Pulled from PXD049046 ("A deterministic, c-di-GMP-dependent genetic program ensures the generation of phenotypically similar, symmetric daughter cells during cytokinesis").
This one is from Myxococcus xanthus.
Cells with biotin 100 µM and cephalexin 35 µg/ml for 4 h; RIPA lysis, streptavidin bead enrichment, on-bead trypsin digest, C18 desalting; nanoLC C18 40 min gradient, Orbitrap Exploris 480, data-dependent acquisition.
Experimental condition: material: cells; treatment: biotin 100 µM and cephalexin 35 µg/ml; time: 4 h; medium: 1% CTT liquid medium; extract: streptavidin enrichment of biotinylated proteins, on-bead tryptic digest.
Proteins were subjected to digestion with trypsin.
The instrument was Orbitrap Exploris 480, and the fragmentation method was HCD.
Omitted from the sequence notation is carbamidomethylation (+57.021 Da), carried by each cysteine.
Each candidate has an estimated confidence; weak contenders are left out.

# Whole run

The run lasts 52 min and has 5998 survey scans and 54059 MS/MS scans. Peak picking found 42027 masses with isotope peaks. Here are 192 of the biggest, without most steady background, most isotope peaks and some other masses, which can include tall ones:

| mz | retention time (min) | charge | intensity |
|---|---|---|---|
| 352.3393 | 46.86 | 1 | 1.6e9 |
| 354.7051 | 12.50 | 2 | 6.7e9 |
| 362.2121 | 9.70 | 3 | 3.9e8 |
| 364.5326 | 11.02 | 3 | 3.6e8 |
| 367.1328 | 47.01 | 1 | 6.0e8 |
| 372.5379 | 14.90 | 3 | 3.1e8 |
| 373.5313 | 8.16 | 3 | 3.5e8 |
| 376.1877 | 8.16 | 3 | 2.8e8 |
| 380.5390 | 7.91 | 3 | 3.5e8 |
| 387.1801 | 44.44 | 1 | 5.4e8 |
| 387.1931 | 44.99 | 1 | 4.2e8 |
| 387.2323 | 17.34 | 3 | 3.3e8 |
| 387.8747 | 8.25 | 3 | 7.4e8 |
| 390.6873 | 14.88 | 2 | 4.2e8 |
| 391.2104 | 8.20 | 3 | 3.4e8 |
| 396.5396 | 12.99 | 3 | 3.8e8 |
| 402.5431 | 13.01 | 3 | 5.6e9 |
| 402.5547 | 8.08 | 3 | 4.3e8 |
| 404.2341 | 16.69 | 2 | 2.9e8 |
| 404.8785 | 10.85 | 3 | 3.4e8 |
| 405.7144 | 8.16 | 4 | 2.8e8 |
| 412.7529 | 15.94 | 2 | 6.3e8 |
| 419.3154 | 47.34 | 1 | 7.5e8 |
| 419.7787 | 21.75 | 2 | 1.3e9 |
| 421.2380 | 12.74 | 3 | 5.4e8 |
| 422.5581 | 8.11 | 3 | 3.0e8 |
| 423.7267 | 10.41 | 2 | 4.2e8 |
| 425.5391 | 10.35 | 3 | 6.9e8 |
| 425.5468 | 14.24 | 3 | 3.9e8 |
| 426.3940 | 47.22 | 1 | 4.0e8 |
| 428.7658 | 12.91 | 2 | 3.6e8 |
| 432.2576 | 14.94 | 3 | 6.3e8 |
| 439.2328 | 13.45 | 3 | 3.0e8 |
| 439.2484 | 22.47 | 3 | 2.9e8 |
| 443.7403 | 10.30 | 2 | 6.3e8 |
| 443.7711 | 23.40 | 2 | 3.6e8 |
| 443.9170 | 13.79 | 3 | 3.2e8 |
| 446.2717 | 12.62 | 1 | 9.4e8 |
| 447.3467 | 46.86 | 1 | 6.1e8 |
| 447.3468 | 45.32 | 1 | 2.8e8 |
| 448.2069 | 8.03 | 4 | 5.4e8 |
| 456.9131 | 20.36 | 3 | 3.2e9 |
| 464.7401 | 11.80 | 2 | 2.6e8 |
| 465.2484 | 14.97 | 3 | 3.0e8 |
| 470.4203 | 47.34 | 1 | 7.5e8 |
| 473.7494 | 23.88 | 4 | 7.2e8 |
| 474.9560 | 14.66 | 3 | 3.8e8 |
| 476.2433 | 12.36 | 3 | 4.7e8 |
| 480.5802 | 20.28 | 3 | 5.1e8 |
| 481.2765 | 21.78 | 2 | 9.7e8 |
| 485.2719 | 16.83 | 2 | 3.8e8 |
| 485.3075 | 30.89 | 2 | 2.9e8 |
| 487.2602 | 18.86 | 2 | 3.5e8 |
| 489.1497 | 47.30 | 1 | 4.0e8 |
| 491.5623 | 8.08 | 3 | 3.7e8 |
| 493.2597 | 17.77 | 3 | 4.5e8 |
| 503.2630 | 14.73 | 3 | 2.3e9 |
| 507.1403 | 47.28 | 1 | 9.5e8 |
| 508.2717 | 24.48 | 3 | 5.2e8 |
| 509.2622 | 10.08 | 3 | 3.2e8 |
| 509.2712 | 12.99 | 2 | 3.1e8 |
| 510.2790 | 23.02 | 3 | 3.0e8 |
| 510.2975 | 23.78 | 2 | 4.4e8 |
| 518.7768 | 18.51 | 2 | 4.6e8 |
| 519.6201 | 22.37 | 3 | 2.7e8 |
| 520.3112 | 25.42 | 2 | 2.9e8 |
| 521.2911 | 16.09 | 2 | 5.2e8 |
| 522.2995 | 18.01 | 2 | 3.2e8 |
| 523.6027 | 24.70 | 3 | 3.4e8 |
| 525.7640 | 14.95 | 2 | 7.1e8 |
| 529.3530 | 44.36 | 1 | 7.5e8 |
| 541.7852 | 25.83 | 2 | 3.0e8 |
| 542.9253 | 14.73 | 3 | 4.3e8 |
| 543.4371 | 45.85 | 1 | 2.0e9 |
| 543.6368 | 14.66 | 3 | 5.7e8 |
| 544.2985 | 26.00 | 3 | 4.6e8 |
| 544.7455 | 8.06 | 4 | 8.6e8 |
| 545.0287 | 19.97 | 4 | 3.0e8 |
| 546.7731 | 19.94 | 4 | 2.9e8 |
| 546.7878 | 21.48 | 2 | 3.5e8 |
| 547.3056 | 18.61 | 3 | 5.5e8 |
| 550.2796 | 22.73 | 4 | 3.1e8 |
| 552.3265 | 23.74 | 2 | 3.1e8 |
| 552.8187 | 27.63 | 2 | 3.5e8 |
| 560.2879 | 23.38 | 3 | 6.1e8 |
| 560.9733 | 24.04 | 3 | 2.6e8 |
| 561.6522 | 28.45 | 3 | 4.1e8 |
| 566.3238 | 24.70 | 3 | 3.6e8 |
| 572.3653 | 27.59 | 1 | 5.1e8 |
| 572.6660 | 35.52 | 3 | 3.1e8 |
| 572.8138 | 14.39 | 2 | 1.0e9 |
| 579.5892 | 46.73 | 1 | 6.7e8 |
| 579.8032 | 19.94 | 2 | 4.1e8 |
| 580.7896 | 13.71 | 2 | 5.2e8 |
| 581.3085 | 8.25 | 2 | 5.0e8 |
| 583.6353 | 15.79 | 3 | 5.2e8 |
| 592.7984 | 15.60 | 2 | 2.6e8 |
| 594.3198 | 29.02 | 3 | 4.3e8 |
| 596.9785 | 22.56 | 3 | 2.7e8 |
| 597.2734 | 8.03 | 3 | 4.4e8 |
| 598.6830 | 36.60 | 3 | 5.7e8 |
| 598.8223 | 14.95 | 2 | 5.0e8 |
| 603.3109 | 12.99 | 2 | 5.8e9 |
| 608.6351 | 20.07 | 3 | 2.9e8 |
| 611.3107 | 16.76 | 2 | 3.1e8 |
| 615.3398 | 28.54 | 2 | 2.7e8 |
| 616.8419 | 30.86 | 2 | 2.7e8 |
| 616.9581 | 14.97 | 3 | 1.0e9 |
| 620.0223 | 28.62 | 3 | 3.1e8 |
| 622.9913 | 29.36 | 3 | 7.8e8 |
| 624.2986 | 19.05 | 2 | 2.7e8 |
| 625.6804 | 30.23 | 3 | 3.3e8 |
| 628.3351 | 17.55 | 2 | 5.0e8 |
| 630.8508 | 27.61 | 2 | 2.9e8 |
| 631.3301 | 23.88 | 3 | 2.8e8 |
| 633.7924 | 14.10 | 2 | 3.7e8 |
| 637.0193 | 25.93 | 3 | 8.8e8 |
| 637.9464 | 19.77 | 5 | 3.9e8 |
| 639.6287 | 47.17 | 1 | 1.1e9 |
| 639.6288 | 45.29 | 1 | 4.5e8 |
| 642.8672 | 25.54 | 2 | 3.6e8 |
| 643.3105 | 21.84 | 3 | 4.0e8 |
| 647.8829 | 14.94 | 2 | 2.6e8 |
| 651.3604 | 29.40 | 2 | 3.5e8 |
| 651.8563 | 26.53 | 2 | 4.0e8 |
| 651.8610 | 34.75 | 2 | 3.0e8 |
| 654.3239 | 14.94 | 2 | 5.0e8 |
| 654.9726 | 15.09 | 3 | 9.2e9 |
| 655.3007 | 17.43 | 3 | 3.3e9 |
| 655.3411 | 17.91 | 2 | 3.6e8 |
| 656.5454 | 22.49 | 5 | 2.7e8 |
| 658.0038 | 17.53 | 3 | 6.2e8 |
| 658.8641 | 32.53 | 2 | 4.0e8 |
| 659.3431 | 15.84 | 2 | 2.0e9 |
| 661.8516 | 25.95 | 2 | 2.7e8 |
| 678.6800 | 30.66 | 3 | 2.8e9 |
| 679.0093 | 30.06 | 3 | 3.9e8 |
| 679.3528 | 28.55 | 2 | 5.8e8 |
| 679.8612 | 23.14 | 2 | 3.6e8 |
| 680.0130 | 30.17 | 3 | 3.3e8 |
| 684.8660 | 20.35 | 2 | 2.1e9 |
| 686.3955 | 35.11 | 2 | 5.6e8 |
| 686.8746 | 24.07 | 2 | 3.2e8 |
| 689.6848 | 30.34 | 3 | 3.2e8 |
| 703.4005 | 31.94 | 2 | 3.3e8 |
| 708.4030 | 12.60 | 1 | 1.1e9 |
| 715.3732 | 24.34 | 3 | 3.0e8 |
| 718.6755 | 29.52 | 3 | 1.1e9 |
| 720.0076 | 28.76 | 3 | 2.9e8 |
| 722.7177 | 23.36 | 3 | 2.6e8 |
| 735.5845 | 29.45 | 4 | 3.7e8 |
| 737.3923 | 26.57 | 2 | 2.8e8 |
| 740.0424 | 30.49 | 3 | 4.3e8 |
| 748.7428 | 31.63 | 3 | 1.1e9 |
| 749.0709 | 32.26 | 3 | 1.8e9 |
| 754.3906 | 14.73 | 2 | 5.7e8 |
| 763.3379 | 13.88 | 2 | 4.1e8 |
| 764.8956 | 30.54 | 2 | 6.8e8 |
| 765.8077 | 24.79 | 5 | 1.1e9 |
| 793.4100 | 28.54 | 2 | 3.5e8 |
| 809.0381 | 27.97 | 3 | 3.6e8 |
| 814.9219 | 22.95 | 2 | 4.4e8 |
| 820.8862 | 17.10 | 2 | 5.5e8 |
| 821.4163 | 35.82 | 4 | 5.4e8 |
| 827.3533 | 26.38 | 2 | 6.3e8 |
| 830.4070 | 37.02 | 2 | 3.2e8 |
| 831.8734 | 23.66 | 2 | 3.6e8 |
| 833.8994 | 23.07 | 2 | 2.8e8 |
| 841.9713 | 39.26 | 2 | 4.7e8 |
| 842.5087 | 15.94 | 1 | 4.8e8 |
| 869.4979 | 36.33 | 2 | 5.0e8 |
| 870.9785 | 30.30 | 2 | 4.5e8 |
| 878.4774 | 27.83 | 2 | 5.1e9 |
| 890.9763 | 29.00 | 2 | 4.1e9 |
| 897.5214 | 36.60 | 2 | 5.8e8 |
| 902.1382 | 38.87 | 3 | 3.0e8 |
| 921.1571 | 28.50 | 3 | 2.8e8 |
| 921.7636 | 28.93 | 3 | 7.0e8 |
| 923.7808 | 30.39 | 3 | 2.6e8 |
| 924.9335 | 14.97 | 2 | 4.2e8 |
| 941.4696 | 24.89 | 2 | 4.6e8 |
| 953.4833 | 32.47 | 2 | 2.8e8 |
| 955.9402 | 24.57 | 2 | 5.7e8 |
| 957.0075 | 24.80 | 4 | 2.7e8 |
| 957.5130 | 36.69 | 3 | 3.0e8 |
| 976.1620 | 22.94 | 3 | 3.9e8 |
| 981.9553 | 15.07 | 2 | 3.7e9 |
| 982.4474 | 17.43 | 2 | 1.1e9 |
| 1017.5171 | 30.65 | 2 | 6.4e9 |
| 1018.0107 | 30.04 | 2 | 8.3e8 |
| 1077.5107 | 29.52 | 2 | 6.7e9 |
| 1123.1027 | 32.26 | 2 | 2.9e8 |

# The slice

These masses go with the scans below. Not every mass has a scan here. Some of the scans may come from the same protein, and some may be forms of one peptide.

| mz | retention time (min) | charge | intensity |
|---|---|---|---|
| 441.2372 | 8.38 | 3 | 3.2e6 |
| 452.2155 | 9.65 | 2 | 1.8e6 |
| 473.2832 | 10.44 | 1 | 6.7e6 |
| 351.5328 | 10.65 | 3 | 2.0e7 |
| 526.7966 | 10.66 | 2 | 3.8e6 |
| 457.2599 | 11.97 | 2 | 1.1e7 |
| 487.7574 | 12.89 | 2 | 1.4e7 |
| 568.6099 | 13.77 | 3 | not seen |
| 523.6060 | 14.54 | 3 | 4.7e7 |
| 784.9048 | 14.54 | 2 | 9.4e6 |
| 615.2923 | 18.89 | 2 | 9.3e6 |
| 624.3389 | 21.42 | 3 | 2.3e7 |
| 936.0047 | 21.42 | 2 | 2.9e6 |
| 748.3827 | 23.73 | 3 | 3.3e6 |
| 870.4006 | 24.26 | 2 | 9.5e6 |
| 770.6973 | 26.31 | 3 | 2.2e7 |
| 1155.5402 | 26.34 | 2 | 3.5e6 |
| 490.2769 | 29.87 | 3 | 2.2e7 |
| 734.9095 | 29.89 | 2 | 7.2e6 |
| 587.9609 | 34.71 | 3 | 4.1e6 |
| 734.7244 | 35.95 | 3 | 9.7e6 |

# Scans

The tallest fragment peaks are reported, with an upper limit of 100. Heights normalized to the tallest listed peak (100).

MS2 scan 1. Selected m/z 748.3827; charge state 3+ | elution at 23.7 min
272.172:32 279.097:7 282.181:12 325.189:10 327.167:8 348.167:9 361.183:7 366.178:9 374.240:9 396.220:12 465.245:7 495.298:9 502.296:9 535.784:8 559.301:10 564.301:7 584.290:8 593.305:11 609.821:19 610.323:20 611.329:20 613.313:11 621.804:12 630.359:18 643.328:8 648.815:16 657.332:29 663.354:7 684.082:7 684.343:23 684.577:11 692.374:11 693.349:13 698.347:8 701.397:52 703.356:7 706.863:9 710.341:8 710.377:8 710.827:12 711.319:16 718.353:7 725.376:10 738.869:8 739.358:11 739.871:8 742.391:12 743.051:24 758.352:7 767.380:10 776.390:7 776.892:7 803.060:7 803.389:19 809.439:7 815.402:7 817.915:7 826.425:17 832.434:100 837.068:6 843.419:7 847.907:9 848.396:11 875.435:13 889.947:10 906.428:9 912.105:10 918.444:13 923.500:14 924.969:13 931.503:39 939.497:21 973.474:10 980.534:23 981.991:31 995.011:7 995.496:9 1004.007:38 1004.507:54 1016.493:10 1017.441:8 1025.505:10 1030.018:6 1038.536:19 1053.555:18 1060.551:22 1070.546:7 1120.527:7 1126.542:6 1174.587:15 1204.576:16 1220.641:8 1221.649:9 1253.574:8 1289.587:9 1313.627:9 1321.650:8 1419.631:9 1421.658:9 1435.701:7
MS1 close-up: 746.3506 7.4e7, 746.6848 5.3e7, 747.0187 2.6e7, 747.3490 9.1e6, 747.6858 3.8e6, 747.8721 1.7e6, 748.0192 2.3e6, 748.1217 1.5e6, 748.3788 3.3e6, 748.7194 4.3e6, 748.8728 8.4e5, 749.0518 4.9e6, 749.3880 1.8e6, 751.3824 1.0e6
Marked peaks:
361.183: y3
611.329: y5
923.500: y8
980.534: y9
559.301: y10 2+
609.821: y11 2+
776.390: y14 2+
889.947: y16 2+
939.497: y17 2+
1004.007: y18 2+
1053.555: y19 2+
366.178: b3
465.245: b4
593.305: b5
692.374: b6
1025.505: b9
1126.542: b10
767.380: b14 2+
995.011: y18-H2O 2+
995.496: y18-NH3 2+
348.167: b3-H2O
742.391: precursor-H2O 3+
610.323: y11 2+ 13C
776.892: y14 2+ 13C
1004.507: y18 2+ 13C
Interpretation: HVEVQVFADTHGNVVHLGER, 0.99

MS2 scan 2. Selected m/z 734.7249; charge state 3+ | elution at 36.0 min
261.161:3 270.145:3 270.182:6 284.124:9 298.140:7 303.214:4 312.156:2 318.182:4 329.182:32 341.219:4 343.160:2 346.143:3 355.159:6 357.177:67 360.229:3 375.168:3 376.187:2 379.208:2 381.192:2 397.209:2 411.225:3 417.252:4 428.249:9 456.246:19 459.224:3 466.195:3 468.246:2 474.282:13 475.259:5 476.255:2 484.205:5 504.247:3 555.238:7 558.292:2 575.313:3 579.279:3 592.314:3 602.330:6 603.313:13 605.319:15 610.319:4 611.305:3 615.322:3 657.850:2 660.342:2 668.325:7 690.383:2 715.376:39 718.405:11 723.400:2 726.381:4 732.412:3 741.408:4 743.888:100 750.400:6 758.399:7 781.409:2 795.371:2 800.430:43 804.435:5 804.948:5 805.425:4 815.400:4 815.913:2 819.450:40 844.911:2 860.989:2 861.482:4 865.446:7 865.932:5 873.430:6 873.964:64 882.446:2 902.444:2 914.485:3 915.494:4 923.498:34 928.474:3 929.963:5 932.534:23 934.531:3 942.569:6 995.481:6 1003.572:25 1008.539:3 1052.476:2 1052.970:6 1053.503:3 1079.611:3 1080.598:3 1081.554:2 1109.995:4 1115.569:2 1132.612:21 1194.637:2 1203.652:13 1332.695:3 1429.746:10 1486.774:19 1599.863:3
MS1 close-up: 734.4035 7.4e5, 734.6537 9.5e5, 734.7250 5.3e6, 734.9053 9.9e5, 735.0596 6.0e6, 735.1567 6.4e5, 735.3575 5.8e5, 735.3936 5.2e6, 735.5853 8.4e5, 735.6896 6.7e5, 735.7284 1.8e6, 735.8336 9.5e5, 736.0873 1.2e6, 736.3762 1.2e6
Marked peaks:
303.214: y2
417.252: y3
474.282: y4
605.319: y5
718.405: y6
819.450: y7
932.534: y8
1003.572: y9
1132.612: y10
1203.652: y11
602.330: y11 2+
1332.695: y12
1429.746: y13
715.376: y13 2+
1486.774: y14
743.888: y14 2+
1599.863: y15
800.430: y15 2+
873.964: y16 2+
923.498: y17 2+
357.177: b4
456.246: b5
603.313: b6
558.292: y10-NH3 2+
657.850: y12-H2O 2+
865.446: y16-NH3 2+
914.485: y17-H2O 2+
329.182: a4
428.249: a5
261.161: internal FI
270.182: internal GLV
284.124: internal GPE
298.140: internal PEA
318.182: internal FIG
341.219: internal AGLV
355.159: internal GPEA
360.229: internal LVF
397.209: internal IGPE
611.305: internal PEAEAI
Interpretation: DAGLVFIGPEAEAITLMGNKR, 0.99

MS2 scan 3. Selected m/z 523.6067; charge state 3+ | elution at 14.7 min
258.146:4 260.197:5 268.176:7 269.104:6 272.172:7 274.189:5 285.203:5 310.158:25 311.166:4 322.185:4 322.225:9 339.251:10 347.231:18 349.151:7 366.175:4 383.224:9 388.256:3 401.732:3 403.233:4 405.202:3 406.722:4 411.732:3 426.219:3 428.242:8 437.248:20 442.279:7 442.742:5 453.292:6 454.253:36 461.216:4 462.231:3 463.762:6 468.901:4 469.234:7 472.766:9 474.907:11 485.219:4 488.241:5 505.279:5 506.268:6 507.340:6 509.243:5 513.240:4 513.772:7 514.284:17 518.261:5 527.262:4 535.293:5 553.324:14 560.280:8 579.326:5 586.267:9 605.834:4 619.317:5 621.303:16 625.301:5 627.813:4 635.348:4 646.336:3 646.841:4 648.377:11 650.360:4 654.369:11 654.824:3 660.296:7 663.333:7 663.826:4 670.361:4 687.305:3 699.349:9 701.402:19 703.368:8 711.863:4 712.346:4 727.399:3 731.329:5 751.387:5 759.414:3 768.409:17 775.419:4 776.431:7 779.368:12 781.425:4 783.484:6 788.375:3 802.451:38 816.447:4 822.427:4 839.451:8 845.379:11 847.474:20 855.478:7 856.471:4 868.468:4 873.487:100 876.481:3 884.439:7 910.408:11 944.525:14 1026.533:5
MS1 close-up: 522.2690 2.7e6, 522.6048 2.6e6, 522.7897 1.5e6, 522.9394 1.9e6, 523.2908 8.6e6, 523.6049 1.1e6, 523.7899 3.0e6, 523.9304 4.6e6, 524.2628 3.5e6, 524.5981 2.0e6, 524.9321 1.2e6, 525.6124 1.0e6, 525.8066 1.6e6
Marked peaks:
274.189: y2
403.233: y3
781.425: y7
868.468: y8
1026.533: y10
513.772: y10 2+
605.834: y12 2+
670.361: y13 2+
788.375: b8
527.262: b11 2+
426.219: y8-NH3 2+
Interpretation: TQEAISASGHAIEVR, 0.90
Probable second peptide in the scan: AEAQLM[Oxidation]LQK [z=2] - y3 388.256, y4 535.293, y5 648.377, y7 847.474

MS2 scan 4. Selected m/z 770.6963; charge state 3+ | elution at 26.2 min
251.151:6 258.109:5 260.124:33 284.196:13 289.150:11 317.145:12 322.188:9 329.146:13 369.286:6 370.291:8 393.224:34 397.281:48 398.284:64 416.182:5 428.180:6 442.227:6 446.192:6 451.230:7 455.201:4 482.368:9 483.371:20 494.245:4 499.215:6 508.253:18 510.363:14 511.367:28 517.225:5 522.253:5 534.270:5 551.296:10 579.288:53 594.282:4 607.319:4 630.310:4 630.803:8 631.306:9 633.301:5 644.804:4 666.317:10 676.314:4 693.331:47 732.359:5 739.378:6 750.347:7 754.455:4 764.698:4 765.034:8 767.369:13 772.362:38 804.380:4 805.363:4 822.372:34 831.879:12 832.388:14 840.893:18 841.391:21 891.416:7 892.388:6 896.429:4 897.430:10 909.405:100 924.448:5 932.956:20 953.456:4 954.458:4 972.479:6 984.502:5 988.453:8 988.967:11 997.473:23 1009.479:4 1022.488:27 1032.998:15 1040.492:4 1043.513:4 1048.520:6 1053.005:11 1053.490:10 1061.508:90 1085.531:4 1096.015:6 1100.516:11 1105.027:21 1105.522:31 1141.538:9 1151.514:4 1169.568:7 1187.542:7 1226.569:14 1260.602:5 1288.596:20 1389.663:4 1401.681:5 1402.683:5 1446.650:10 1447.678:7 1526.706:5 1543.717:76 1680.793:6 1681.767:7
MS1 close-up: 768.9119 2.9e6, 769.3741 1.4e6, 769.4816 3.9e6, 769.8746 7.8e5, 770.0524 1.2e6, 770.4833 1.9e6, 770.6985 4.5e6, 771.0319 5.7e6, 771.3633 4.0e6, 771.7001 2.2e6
Marked peaks:
393.224: y3
508.253: y4
579.288: y5
693.331: y6
822.372: y7
909.405: y8
455.201: y8 2+
1022.488: y9
1169.568: y10
1226.569: y11
1389.663: y12
1446.650: y13
1543.717: y14
772.362: y14 2+
1680.793: y15
840.893: y15 2+
897.430: y16 2+
932.956: y17 2+
997.473: y18 2+
1032.998: y19 2+
1061.508: y20 2+
1105.027: y21 2+
317.145: b4
446.192: b5
517.225: b6
630.310: b7
767.369: b8
1141.538: b12
1288.596: b13
644.804: b13 2+
1401.681: b14
676.314: y6-NH3
892.388: y8-NH3
1526.706: y14-NH3
831.879: y15-H2O 2+
832.388: y15-NH3 2+
924.448: y17-NH3 2+
988.967: y18-NH3 2+
1053.005: y20-NH3 2+
1096.015: y21-H2O 2+
428.180: b5-H2O
499.215: b6-H2O
289.150: a4
739.378: a8
1260.602: a13
764.698: precursor-H2O 3+
765.034: precursor-NH3 3+
251.151: internal IH
258.109: internal GAE
322.188: internal AIH
329.146: internal GAEA
451.230: internal EAIH
841.391: y15 2+ 13C
1105.522: y21 2+ 13C
1402.683: b14 13C
Interpretation: TSGAEAIHPGYGFLSENADFAR, 0.99

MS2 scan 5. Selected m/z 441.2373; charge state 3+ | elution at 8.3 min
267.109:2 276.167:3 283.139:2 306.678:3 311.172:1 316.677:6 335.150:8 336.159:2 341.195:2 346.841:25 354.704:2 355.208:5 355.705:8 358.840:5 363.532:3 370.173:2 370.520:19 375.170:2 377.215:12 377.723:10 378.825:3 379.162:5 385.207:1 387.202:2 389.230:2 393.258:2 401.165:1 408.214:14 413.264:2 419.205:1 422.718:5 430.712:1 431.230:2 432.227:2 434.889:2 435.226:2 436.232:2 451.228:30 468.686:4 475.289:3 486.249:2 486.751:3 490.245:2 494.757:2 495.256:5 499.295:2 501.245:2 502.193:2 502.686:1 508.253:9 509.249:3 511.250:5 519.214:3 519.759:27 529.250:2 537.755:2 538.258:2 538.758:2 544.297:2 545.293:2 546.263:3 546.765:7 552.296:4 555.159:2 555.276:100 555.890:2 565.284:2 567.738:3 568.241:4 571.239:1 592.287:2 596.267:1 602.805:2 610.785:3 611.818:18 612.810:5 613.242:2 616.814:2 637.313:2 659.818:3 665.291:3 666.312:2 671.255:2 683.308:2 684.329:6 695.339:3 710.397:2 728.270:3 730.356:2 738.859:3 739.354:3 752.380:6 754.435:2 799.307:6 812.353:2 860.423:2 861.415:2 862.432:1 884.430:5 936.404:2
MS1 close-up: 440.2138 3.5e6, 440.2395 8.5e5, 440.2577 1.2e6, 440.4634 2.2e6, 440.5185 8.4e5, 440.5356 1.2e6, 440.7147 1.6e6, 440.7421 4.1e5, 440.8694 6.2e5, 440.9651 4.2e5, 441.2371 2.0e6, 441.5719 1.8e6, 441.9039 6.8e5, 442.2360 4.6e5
Marked peaks:
316.677: y5 2+
422.718: y7 2+
451.228: y8 2+
519.759: y9 2+
346.841: y9 3+
555.276: y10 2+
370.520: y10 3+
611.818: y11 2+
408.214: y11 3+
730.356: y6-NH3
884.430: y8-NH3
511.250: y9-NH3 2+
546.765: y10-NH3 2+
387.202: internal RET
Interpretation: VIAHGPDRETAR, 0.99
Probable second peptide in the scan: GGAPTHADYDCR [z=3] - b4 283.139, y2 335.150, b7 592.287, y4 613.242, y5 728.270, y6 799.307

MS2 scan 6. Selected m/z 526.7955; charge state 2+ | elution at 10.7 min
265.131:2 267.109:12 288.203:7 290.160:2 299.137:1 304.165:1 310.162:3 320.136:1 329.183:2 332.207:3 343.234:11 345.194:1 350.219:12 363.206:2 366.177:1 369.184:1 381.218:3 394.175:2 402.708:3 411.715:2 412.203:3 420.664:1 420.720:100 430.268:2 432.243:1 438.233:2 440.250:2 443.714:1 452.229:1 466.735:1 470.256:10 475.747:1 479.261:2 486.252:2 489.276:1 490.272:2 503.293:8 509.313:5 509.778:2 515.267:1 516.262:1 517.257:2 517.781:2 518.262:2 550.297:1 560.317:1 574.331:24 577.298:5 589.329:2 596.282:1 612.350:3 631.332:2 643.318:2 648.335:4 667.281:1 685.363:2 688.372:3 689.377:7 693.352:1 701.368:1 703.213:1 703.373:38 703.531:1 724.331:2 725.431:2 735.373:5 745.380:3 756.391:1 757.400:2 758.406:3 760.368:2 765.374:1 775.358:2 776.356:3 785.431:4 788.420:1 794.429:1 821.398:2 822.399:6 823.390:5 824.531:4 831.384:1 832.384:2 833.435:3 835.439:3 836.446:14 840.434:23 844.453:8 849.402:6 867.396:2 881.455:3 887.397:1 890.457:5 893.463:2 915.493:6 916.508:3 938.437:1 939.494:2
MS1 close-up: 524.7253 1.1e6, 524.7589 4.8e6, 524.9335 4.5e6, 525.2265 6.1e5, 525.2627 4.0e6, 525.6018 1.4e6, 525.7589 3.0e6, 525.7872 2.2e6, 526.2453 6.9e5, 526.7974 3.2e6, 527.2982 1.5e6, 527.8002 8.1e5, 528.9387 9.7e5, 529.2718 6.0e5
Marked peaks:
288.203: y2
503.293: y4
574.331: y5
703.373: y6
840.434: y7
420.720: y7 2+
939.494: y8
470.256: y8 2+
350.219: b3
479.261: b4
550.297: b5
685.363: y6-H2O
411.715: y7-H2O 2+
412.203: y7-NH3 2+
332.207: b3-H2O
310.162: b6-H2O 2+
267.109: internal HE
329.183: internal SQL
366.177: internal VHE
Interpretation: LVHEASQLR, 0.99

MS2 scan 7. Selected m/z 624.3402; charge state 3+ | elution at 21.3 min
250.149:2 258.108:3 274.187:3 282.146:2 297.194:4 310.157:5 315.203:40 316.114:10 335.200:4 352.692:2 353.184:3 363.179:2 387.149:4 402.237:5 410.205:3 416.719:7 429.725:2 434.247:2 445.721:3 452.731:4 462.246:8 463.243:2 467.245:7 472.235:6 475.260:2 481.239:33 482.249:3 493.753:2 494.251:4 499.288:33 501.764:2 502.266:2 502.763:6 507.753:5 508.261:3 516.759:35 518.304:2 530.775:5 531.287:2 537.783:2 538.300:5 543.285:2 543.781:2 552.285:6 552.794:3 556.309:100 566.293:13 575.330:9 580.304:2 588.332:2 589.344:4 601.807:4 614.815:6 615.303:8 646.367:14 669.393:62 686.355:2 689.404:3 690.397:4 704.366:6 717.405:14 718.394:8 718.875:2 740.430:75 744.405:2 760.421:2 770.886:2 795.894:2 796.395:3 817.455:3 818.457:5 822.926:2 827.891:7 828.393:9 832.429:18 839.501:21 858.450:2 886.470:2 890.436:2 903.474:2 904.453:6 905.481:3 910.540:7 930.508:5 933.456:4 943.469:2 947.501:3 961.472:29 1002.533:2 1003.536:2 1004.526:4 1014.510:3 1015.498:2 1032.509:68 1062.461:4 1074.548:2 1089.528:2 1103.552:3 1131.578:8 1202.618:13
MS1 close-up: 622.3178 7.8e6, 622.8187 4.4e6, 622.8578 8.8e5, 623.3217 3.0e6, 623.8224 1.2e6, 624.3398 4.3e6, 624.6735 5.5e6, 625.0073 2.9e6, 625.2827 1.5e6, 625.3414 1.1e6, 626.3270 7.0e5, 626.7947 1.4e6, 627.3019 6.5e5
Marked peaks:
315.203: y3
402.237: y4
499.288: y5
250.149: y5 2+
556.309: y6
669.393: y7
335.200: y7 2+
740.430: y8
839.501: y9
910.540: y10
363.179: b4
462.246: b5
575.330: b6
646.367: b7
717.405: b8
832.429: b9
416.719: b9 2+
961.472: b10
481.239: b10 2+
1032.509: b11
516.759: b11 2+
1131.578: b12
566.293: b12 2+
1202.618: b13
601.807: b13 2+
297.194: y3-H2O
538.300: y6-H2O
943.469: b10-H2O
472.235: b10-H2O 2+
507.753: b11-H2O 2+
689.404: a8
258.108: internal AAD
282.146: internal PSP
316.114: internal ADE
353.184: internal PSPA
387.149: internal AADE
518.304: internal PHVLA
589.344: internal PHVLAA
Interpretation: GAPHVLAADEAVAIGPSPAK, 0.99

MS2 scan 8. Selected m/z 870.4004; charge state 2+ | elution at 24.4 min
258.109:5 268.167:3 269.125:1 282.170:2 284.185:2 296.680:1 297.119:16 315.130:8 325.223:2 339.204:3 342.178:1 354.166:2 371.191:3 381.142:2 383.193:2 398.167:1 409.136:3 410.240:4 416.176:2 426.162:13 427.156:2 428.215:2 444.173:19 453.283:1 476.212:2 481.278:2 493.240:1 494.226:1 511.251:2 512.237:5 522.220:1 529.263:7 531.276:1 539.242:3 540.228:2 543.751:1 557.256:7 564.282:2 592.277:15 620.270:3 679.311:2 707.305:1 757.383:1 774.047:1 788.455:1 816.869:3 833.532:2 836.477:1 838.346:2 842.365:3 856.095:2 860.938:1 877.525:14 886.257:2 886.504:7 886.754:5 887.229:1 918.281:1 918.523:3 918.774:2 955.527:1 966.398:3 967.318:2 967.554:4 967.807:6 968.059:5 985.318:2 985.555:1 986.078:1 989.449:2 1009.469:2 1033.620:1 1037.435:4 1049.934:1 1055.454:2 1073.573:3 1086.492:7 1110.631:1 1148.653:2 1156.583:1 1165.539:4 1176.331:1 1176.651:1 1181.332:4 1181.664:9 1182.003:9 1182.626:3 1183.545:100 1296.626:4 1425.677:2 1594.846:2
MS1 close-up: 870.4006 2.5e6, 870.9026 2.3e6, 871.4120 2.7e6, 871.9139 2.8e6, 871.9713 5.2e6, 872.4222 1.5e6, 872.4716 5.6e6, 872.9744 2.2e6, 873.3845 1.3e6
Marked peaks:
564.282: y5
679.311: y6
842.365: y7
989.449: y8
1086.492: y9
543.751: y9 2+
1183.545: y10
592.277: y10 2+
1296.626: y11
1425.677: y12
315.130: b3
444.173: b4
557.256: b5
1165.539: y10-H2O
297.119: b3-H2O
426.162: b4-H2O
539.242: b5-H2O
540.228: b5-NH3
416.176: a4
529.263: a5
258.109: internal QE
371.191: internal QEI
428.215: internal GQEI
620.270: internal PPFYD
707.305: internal PPFYDS
Interpretation: EGQEIPPFYDSMQAK, 0.99

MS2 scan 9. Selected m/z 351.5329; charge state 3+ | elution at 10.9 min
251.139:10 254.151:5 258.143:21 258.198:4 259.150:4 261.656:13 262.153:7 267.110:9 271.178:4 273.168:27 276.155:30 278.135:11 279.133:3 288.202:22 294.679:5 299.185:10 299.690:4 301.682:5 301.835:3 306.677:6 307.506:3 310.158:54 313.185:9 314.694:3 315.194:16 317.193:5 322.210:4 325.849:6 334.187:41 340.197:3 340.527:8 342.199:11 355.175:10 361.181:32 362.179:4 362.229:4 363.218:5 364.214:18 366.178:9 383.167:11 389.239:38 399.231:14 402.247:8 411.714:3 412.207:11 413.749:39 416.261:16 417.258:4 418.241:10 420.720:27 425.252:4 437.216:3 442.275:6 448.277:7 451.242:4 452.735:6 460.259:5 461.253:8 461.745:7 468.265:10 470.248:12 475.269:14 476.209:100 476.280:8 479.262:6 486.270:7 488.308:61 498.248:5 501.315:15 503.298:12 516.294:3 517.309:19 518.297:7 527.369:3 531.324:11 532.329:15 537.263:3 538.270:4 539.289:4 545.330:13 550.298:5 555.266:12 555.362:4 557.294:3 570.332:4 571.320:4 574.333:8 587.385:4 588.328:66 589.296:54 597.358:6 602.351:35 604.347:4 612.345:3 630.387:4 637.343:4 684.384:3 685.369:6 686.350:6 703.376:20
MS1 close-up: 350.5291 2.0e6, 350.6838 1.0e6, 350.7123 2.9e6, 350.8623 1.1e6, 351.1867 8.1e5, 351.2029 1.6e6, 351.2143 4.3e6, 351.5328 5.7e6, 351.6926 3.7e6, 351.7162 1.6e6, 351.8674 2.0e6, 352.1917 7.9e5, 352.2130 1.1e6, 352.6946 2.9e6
Same neutral mass as scan 6, in a different charge state and at about the same time. Recurring here: that scan's b4, b5, y2, y4, y5, y6, y7 2+ and y8 2+.
Marked peaks:
288.202: y2
416.261: y3
503.298: y4
574.333: y5
703.376: y6
420.720: y7 2+
470.248: y8 2+
479.262: b4
550.298: b5
271.178: y2-NH3
399.231: y3-NH3
486.270: y4-NH3
685.369: y6-H2O
686.350: y6-NH3
411.714: y7-H2O 2+
412.207: y7-NH3 2+
461.745: y8-NH3 2+
461.253: b4-H2O
310.158: b6-H2O 2+
366.178: internal VHE
437.216: internal VHEA
Interpretation: LVHEASQLR, 0.99

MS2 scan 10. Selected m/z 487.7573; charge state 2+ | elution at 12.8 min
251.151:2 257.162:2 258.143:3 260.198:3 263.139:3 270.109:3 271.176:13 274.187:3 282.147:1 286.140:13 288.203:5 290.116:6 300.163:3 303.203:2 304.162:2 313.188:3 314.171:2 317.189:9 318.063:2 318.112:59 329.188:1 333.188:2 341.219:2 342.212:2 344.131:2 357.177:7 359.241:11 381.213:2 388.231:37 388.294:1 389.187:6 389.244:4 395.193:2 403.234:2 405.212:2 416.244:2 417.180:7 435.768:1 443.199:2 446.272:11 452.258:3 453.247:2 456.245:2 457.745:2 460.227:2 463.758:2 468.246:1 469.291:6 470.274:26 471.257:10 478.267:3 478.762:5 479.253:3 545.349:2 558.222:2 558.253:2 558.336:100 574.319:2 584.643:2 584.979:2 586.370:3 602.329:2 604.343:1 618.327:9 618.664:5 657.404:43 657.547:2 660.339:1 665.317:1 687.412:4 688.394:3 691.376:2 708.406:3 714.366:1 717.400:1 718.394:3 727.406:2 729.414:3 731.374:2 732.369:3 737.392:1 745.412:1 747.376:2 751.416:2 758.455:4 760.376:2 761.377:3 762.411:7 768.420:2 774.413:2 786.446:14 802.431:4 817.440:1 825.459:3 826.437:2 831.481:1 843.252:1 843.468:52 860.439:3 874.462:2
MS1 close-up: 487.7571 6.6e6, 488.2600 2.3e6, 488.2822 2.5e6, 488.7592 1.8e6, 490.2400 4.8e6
Marked peaks:
388.231: y4
558.336: y6
657.404: y7
786.446: y8
843.468: y9
318.112: b3
417.180: b4
470.274: y5-NH3
825.459: y9-H2O
826.437: y9-NH3
290.116: a3
389.187: a4
286.140: internal GEV
313.188: internal AVAA
341.219: internal VAVA
357.177: internal GEVA
Interpretation: MGEVAVAAAR, 0.99

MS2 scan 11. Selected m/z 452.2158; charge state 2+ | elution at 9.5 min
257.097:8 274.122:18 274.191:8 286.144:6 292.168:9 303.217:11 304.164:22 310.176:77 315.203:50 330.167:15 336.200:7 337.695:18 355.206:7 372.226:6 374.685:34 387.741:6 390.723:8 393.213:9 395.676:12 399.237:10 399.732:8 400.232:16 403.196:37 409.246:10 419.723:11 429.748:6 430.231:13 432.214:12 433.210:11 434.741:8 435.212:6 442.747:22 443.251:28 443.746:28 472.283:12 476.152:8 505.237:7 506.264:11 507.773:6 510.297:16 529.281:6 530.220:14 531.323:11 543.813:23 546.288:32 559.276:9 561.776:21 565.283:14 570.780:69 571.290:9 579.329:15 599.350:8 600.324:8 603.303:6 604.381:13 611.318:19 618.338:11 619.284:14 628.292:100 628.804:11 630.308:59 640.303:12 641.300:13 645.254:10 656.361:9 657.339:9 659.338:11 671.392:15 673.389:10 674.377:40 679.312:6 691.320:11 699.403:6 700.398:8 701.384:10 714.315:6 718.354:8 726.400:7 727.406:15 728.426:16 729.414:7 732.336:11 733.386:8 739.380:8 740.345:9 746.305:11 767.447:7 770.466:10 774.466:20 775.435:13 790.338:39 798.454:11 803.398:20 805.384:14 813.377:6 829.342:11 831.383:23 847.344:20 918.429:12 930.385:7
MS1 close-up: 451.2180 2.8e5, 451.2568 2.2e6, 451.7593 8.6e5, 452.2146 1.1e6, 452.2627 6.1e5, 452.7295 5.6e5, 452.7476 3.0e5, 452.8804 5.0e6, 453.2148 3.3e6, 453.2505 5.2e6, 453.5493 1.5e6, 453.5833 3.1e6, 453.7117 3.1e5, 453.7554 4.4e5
Marked peaks:
315.203: y3
430.231: y4
559.276: y5
630.308: y6
790.338: y7
395.676: y7 2+
274.122: b2
Interpretation: LCAEDPAK, 0.90

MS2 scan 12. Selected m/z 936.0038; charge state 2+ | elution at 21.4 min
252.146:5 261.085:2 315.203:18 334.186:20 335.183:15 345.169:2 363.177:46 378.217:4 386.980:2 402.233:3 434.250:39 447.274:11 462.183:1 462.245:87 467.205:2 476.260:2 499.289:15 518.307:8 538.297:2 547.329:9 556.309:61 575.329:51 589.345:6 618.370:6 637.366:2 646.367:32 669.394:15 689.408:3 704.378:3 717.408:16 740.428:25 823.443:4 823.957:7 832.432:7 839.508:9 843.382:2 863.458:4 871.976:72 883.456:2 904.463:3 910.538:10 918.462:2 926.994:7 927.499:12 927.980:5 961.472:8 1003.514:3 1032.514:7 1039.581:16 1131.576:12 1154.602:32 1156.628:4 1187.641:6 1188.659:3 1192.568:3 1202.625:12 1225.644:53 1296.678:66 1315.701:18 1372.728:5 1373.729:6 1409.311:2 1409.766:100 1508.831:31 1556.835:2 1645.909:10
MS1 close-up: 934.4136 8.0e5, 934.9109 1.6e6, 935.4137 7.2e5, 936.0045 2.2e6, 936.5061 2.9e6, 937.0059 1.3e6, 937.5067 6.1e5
Same neutral mass as scan 7, in a different charge state and at about the same time. Recurring here: scan 7's y3, y4, y5, y6, y7, y8, y9 and y10.
Marked peaks:
315.203: y3
402.233: y4
499.289: y5
556.309: y6
669.394: y7
740.428: y8
839.508: y9
910.538: y10
1039.581: y11
1154.602: y12
1225.644: y13
1296.678: y14
1409.766: y15
1508.831: y16
1645.909: y17
823.443: y17 2+
871.976: y18 2+
363.177: b4
462.245: b5
575.329: b6
646.367: b7
717.408: b8
832.432: b9
961.472: b10
1032.514: b11
1131.576: b12
1202.625: b13
1315.701: b14
1372.728: b15
538.297: y6-H2O
863.458: y18-NH3 2+
345.169: b4-H2O
335.183: a4
434.250: a5
618.370: a7
689.408: a8
926.994: precursor-H2O 2+
927.499: precursor-NH3 2+
334.186: internal PHV
447.274: internal PHVL
518.307: internal PHVLA
589.345: internal PHVLAA
1373.729: b15 13C
Interpretation: GAPHVLAADEAVAIGPSPAK, 0.99

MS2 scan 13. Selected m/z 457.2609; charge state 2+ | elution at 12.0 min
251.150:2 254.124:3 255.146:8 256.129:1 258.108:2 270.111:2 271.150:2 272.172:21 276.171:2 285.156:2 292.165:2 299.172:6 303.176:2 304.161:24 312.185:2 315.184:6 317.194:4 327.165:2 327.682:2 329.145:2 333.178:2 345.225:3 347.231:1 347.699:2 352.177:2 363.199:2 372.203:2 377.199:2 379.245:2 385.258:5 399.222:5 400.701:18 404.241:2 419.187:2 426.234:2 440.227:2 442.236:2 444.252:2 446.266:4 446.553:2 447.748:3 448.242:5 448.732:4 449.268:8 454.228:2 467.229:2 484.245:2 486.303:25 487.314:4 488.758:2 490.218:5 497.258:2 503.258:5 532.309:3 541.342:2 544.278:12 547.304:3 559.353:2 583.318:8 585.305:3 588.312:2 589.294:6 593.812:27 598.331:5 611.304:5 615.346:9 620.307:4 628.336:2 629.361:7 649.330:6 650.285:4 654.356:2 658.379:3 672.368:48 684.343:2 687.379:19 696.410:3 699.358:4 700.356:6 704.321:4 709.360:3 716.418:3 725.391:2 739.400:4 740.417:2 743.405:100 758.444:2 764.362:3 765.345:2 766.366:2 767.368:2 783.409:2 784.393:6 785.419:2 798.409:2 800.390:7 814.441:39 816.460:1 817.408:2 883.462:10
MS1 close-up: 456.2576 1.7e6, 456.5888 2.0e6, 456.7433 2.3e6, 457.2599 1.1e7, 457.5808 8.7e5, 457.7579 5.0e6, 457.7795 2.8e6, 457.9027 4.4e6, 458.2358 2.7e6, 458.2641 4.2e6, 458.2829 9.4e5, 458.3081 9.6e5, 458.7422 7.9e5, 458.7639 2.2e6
Marked peaks:
272.172: y2
385.258: y3
486.303: y4
615.346: y5
672.368: y6
743.405: y7
372.203: y7 2+
814.441: y8
299.172: b4
739.400: b8
255.146: y2-NH3
654.356: y6-H2O
327.682: y6-H2O 2+
725.391: y7-H2O
363.199: y7-H2O 2+
258.108: internal AGE
329.145: internal AAGE
Interpretation: VAAGETLPR, 0.99
Probable second peptide in the scan: GQVNRIDVADER [z=3] - b3 285.156, y2 304.161, y3 419.187, y5 589.294, y6 704.321, b7 783.409, y7 817.408

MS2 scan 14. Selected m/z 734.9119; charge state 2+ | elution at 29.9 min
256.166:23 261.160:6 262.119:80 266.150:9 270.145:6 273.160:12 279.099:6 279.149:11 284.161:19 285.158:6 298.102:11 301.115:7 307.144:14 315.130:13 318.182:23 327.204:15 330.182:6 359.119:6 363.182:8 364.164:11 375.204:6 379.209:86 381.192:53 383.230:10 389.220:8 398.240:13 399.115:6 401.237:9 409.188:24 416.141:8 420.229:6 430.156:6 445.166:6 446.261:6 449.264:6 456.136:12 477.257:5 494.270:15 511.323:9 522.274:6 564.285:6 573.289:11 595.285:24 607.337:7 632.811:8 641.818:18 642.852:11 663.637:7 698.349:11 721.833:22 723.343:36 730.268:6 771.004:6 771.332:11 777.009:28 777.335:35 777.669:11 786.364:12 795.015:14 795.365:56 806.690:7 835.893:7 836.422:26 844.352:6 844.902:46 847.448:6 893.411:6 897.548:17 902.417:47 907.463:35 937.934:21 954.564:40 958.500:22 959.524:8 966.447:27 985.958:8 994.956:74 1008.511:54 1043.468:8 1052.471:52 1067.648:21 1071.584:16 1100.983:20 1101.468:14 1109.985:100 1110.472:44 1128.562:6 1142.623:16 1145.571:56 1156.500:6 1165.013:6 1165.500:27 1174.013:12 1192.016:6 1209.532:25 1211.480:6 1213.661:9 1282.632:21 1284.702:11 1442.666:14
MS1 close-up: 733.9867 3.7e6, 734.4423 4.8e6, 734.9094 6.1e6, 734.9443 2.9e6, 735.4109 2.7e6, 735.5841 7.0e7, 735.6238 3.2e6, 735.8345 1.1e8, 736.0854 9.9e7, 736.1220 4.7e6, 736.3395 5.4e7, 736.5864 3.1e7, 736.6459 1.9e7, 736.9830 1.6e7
Marked peaks:
446.261: y4
698.349: y6
958.500: y8
1071.584: y9
1142.623: y10
1213.661: y11
607.337: y11 2+
1284.702: y12
642.852: y12 2+
256.166: b3
327.204: b4
398.240: b5
511.323: b6
Interpretation: ALAAALLFHDEGLK, 0.90
Probable second peptide in the scan: GFGFIAQDDGGADVFCHHTAIQTDGFR [z=4] - b3 262.119, y3 379.209, b4 409.188, b5 522.274, y5 595.285, y6 723.343, y7 836.422, y8 907.463, y9 1008.511, y10 1145.571, y11 1282.632, y12 1442.666

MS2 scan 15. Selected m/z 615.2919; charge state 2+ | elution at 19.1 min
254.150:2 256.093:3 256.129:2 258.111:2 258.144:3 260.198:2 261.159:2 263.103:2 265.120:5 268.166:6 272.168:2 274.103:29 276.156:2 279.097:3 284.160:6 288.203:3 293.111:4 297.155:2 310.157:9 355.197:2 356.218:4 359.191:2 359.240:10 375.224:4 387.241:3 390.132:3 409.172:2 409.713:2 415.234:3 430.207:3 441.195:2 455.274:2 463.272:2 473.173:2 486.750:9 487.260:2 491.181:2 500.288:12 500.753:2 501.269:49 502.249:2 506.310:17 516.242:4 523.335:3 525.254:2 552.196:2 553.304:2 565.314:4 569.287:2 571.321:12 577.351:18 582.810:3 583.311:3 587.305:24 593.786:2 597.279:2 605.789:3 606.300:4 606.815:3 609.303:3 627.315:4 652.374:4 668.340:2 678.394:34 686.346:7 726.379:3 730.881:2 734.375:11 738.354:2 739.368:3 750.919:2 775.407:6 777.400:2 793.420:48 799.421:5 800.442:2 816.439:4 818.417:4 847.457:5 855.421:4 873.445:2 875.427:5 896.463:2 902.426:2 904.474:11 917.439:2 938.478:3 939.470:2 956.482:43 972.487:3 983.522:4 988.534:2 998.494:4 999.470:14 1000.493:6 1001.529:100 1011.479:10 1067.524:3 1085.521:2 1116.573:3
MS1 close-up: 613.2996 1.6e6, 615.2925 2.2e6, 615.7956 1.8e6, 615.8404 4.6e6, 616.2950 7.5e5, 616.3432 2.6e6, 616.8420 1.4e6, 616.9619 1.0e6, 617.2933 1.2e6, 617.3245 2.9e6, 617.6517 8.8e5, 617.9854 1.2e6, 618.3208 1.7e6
Marked peaks:
359.240: y3
506.310: y4
577.351: y5
678.394: y6
793.420: y7
956.482: y8
1085.521: y9
274.103: b3
552.196: b5
775.407: y7-H2O
938.478: y8-H2O
1067.524: y9-H2O
256.093: b3-H2O
Interpretation: SGEYDTAFIAR, 0.99
Probable second peptide in the scan: TKPGLFPDVEK [z=2] - y2 276.156, y3 375.224, y5 587.305, y6 734.375, y7 847.457, y8 904.474, y9 1001.529

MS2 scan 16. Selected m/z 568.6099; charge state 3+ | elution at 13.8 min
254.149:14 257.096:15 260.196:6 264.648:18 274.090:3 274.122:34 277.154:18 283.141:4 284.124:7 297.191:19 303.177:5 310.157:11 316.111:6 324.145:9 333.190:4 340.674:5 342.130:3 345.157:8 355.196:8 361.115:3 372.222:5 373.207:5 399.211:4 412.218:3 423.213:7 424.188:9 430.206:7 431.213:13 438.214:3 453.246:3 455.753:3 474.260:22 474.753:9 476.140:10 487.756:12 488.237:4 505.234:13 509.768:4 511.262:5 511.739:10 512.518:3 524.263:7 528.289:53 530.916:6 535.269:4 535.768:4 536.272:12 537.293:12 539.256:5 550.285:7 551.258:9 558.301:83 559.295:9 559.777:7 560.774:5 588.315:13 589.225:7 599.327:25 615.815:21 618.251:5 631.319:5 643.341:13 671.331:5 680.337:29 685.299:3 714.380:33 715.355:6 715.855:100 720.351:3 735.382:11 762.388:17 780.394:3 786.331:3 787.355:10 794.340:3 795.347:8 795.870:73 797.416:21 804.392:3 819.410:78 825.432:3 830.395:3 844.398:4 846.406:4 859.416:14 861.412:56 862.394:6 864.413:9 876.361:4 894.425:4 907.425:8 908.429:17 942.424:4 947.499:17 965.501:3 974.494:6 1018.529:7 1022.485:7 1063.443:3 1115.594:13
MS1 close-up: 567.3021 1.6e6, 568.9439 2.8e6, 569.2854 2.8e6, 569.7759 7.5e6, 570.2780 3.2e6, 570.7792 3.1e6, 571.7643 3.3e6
Compared with scan 11, this peptide measures about 800.39 Da heavier. Recurring here: that scan's b2. Moved by the same mass, divided by the ion's charge: that scan's y3 to 1115.594 (y11 here), y7 2+ to 795.870 (y15 2+ here).
Marked peaks:
303.177: y3
528.289: y5
264.648: y5 2+
599.327: y6
762.388: y7
819.410: y8
947.499: y9
474.260: y9 2+
1115.594: y11
558.301: y11 2+
615.815: y12 2+
680.337: y13 2+
715.855: y14 2+
795.870: y15 2+
530.916: y15 3+
274.122: b2
345.157: b3
589.225: b5
511.262: y5-NH3
671.331: y13-H2O 2+
787.355: y15-NH3 2+
284.124: internal DPA
297.191: internal PAK
342.130: internal EDP
361.115: internal CAE
412.218: internal DPAK
588.315: internal PAKGYA
Interpretation: LCAEDPAKGYAPQAGR, 0.99
Probable second peptide in the scan: YLM[Oxidation]ANGVEPK [z=2] - b2 277.154, y3 373.207, b3 424.188, y6 643.341, y7 714.380, y8 861.412, y9 974.494

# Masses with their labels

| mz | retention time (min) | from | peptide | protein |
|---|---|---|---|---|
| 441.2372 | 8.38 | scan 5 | VIAHGPDRETAR | accC |
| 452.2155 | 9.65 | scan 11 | LCAEDPAK | accC |
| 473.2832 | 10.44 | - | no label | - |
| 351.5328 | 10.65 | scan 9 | LVHEASQLR | accC |
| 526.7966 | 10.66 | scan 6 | LVHEASQLR | accC |
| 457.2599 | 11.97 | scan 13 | VAAGETLPR | accC |
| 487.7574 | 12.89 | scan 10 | MGEVAVAAAR | accC |
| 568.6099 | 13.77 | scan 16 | LCAEDPAKGYAPQAGR | accC |
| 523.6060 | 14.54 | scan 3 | TQEAISASGHAIEVR | accC |
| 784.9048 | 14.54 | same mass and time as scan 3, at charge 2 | TQEAISASGHAIEVR | accC |
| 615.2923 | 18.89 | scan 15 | SGEYDTAFIAR | accC |
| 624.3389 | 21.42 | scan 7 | GAPHVLAADEAVAIGPSPAK | accC |
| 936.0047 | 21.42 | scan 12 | GAPHVLAADEAVAIGPSPAK | accC |
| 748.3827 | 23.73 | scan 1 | HVEVQVFADTHGNVVHLGER | accC |
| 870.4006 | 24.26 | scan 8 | EGQEIPPFYDSMQAK | accC |
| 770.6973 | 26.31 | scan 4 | TSGAEAIHPGYGFLSENADFAR | accC |
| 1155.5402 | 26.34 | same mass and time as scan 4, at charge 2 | TSGAEAIHPGYGFLSENADFAR | accC |
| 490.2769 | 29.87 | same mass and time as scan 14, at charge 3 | ALAAALLFHDEGLK | accC |
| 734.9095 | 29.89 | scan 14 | ALAAALLFHDEGLK | accC |
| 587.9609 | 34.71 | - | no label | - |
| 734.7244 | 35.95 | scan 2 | DAGLVFIGPEAEAITLMGNKR | accC |

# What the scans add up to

- Scans 1, 2, 3, 4, 5, 6, 7, 8, 9, 10, 11, 12, 13, 14, 15 and 16: 14 peptides of Acetyl-CoA carboxylase, biotin carboxylase (accC, Q1DG58). These scans cover residues 40-59, 74-95, 99-119, 172-180, 210-229, 257-266, 317-356, 376-402, 435-445 and 464-477 of its 664 residues.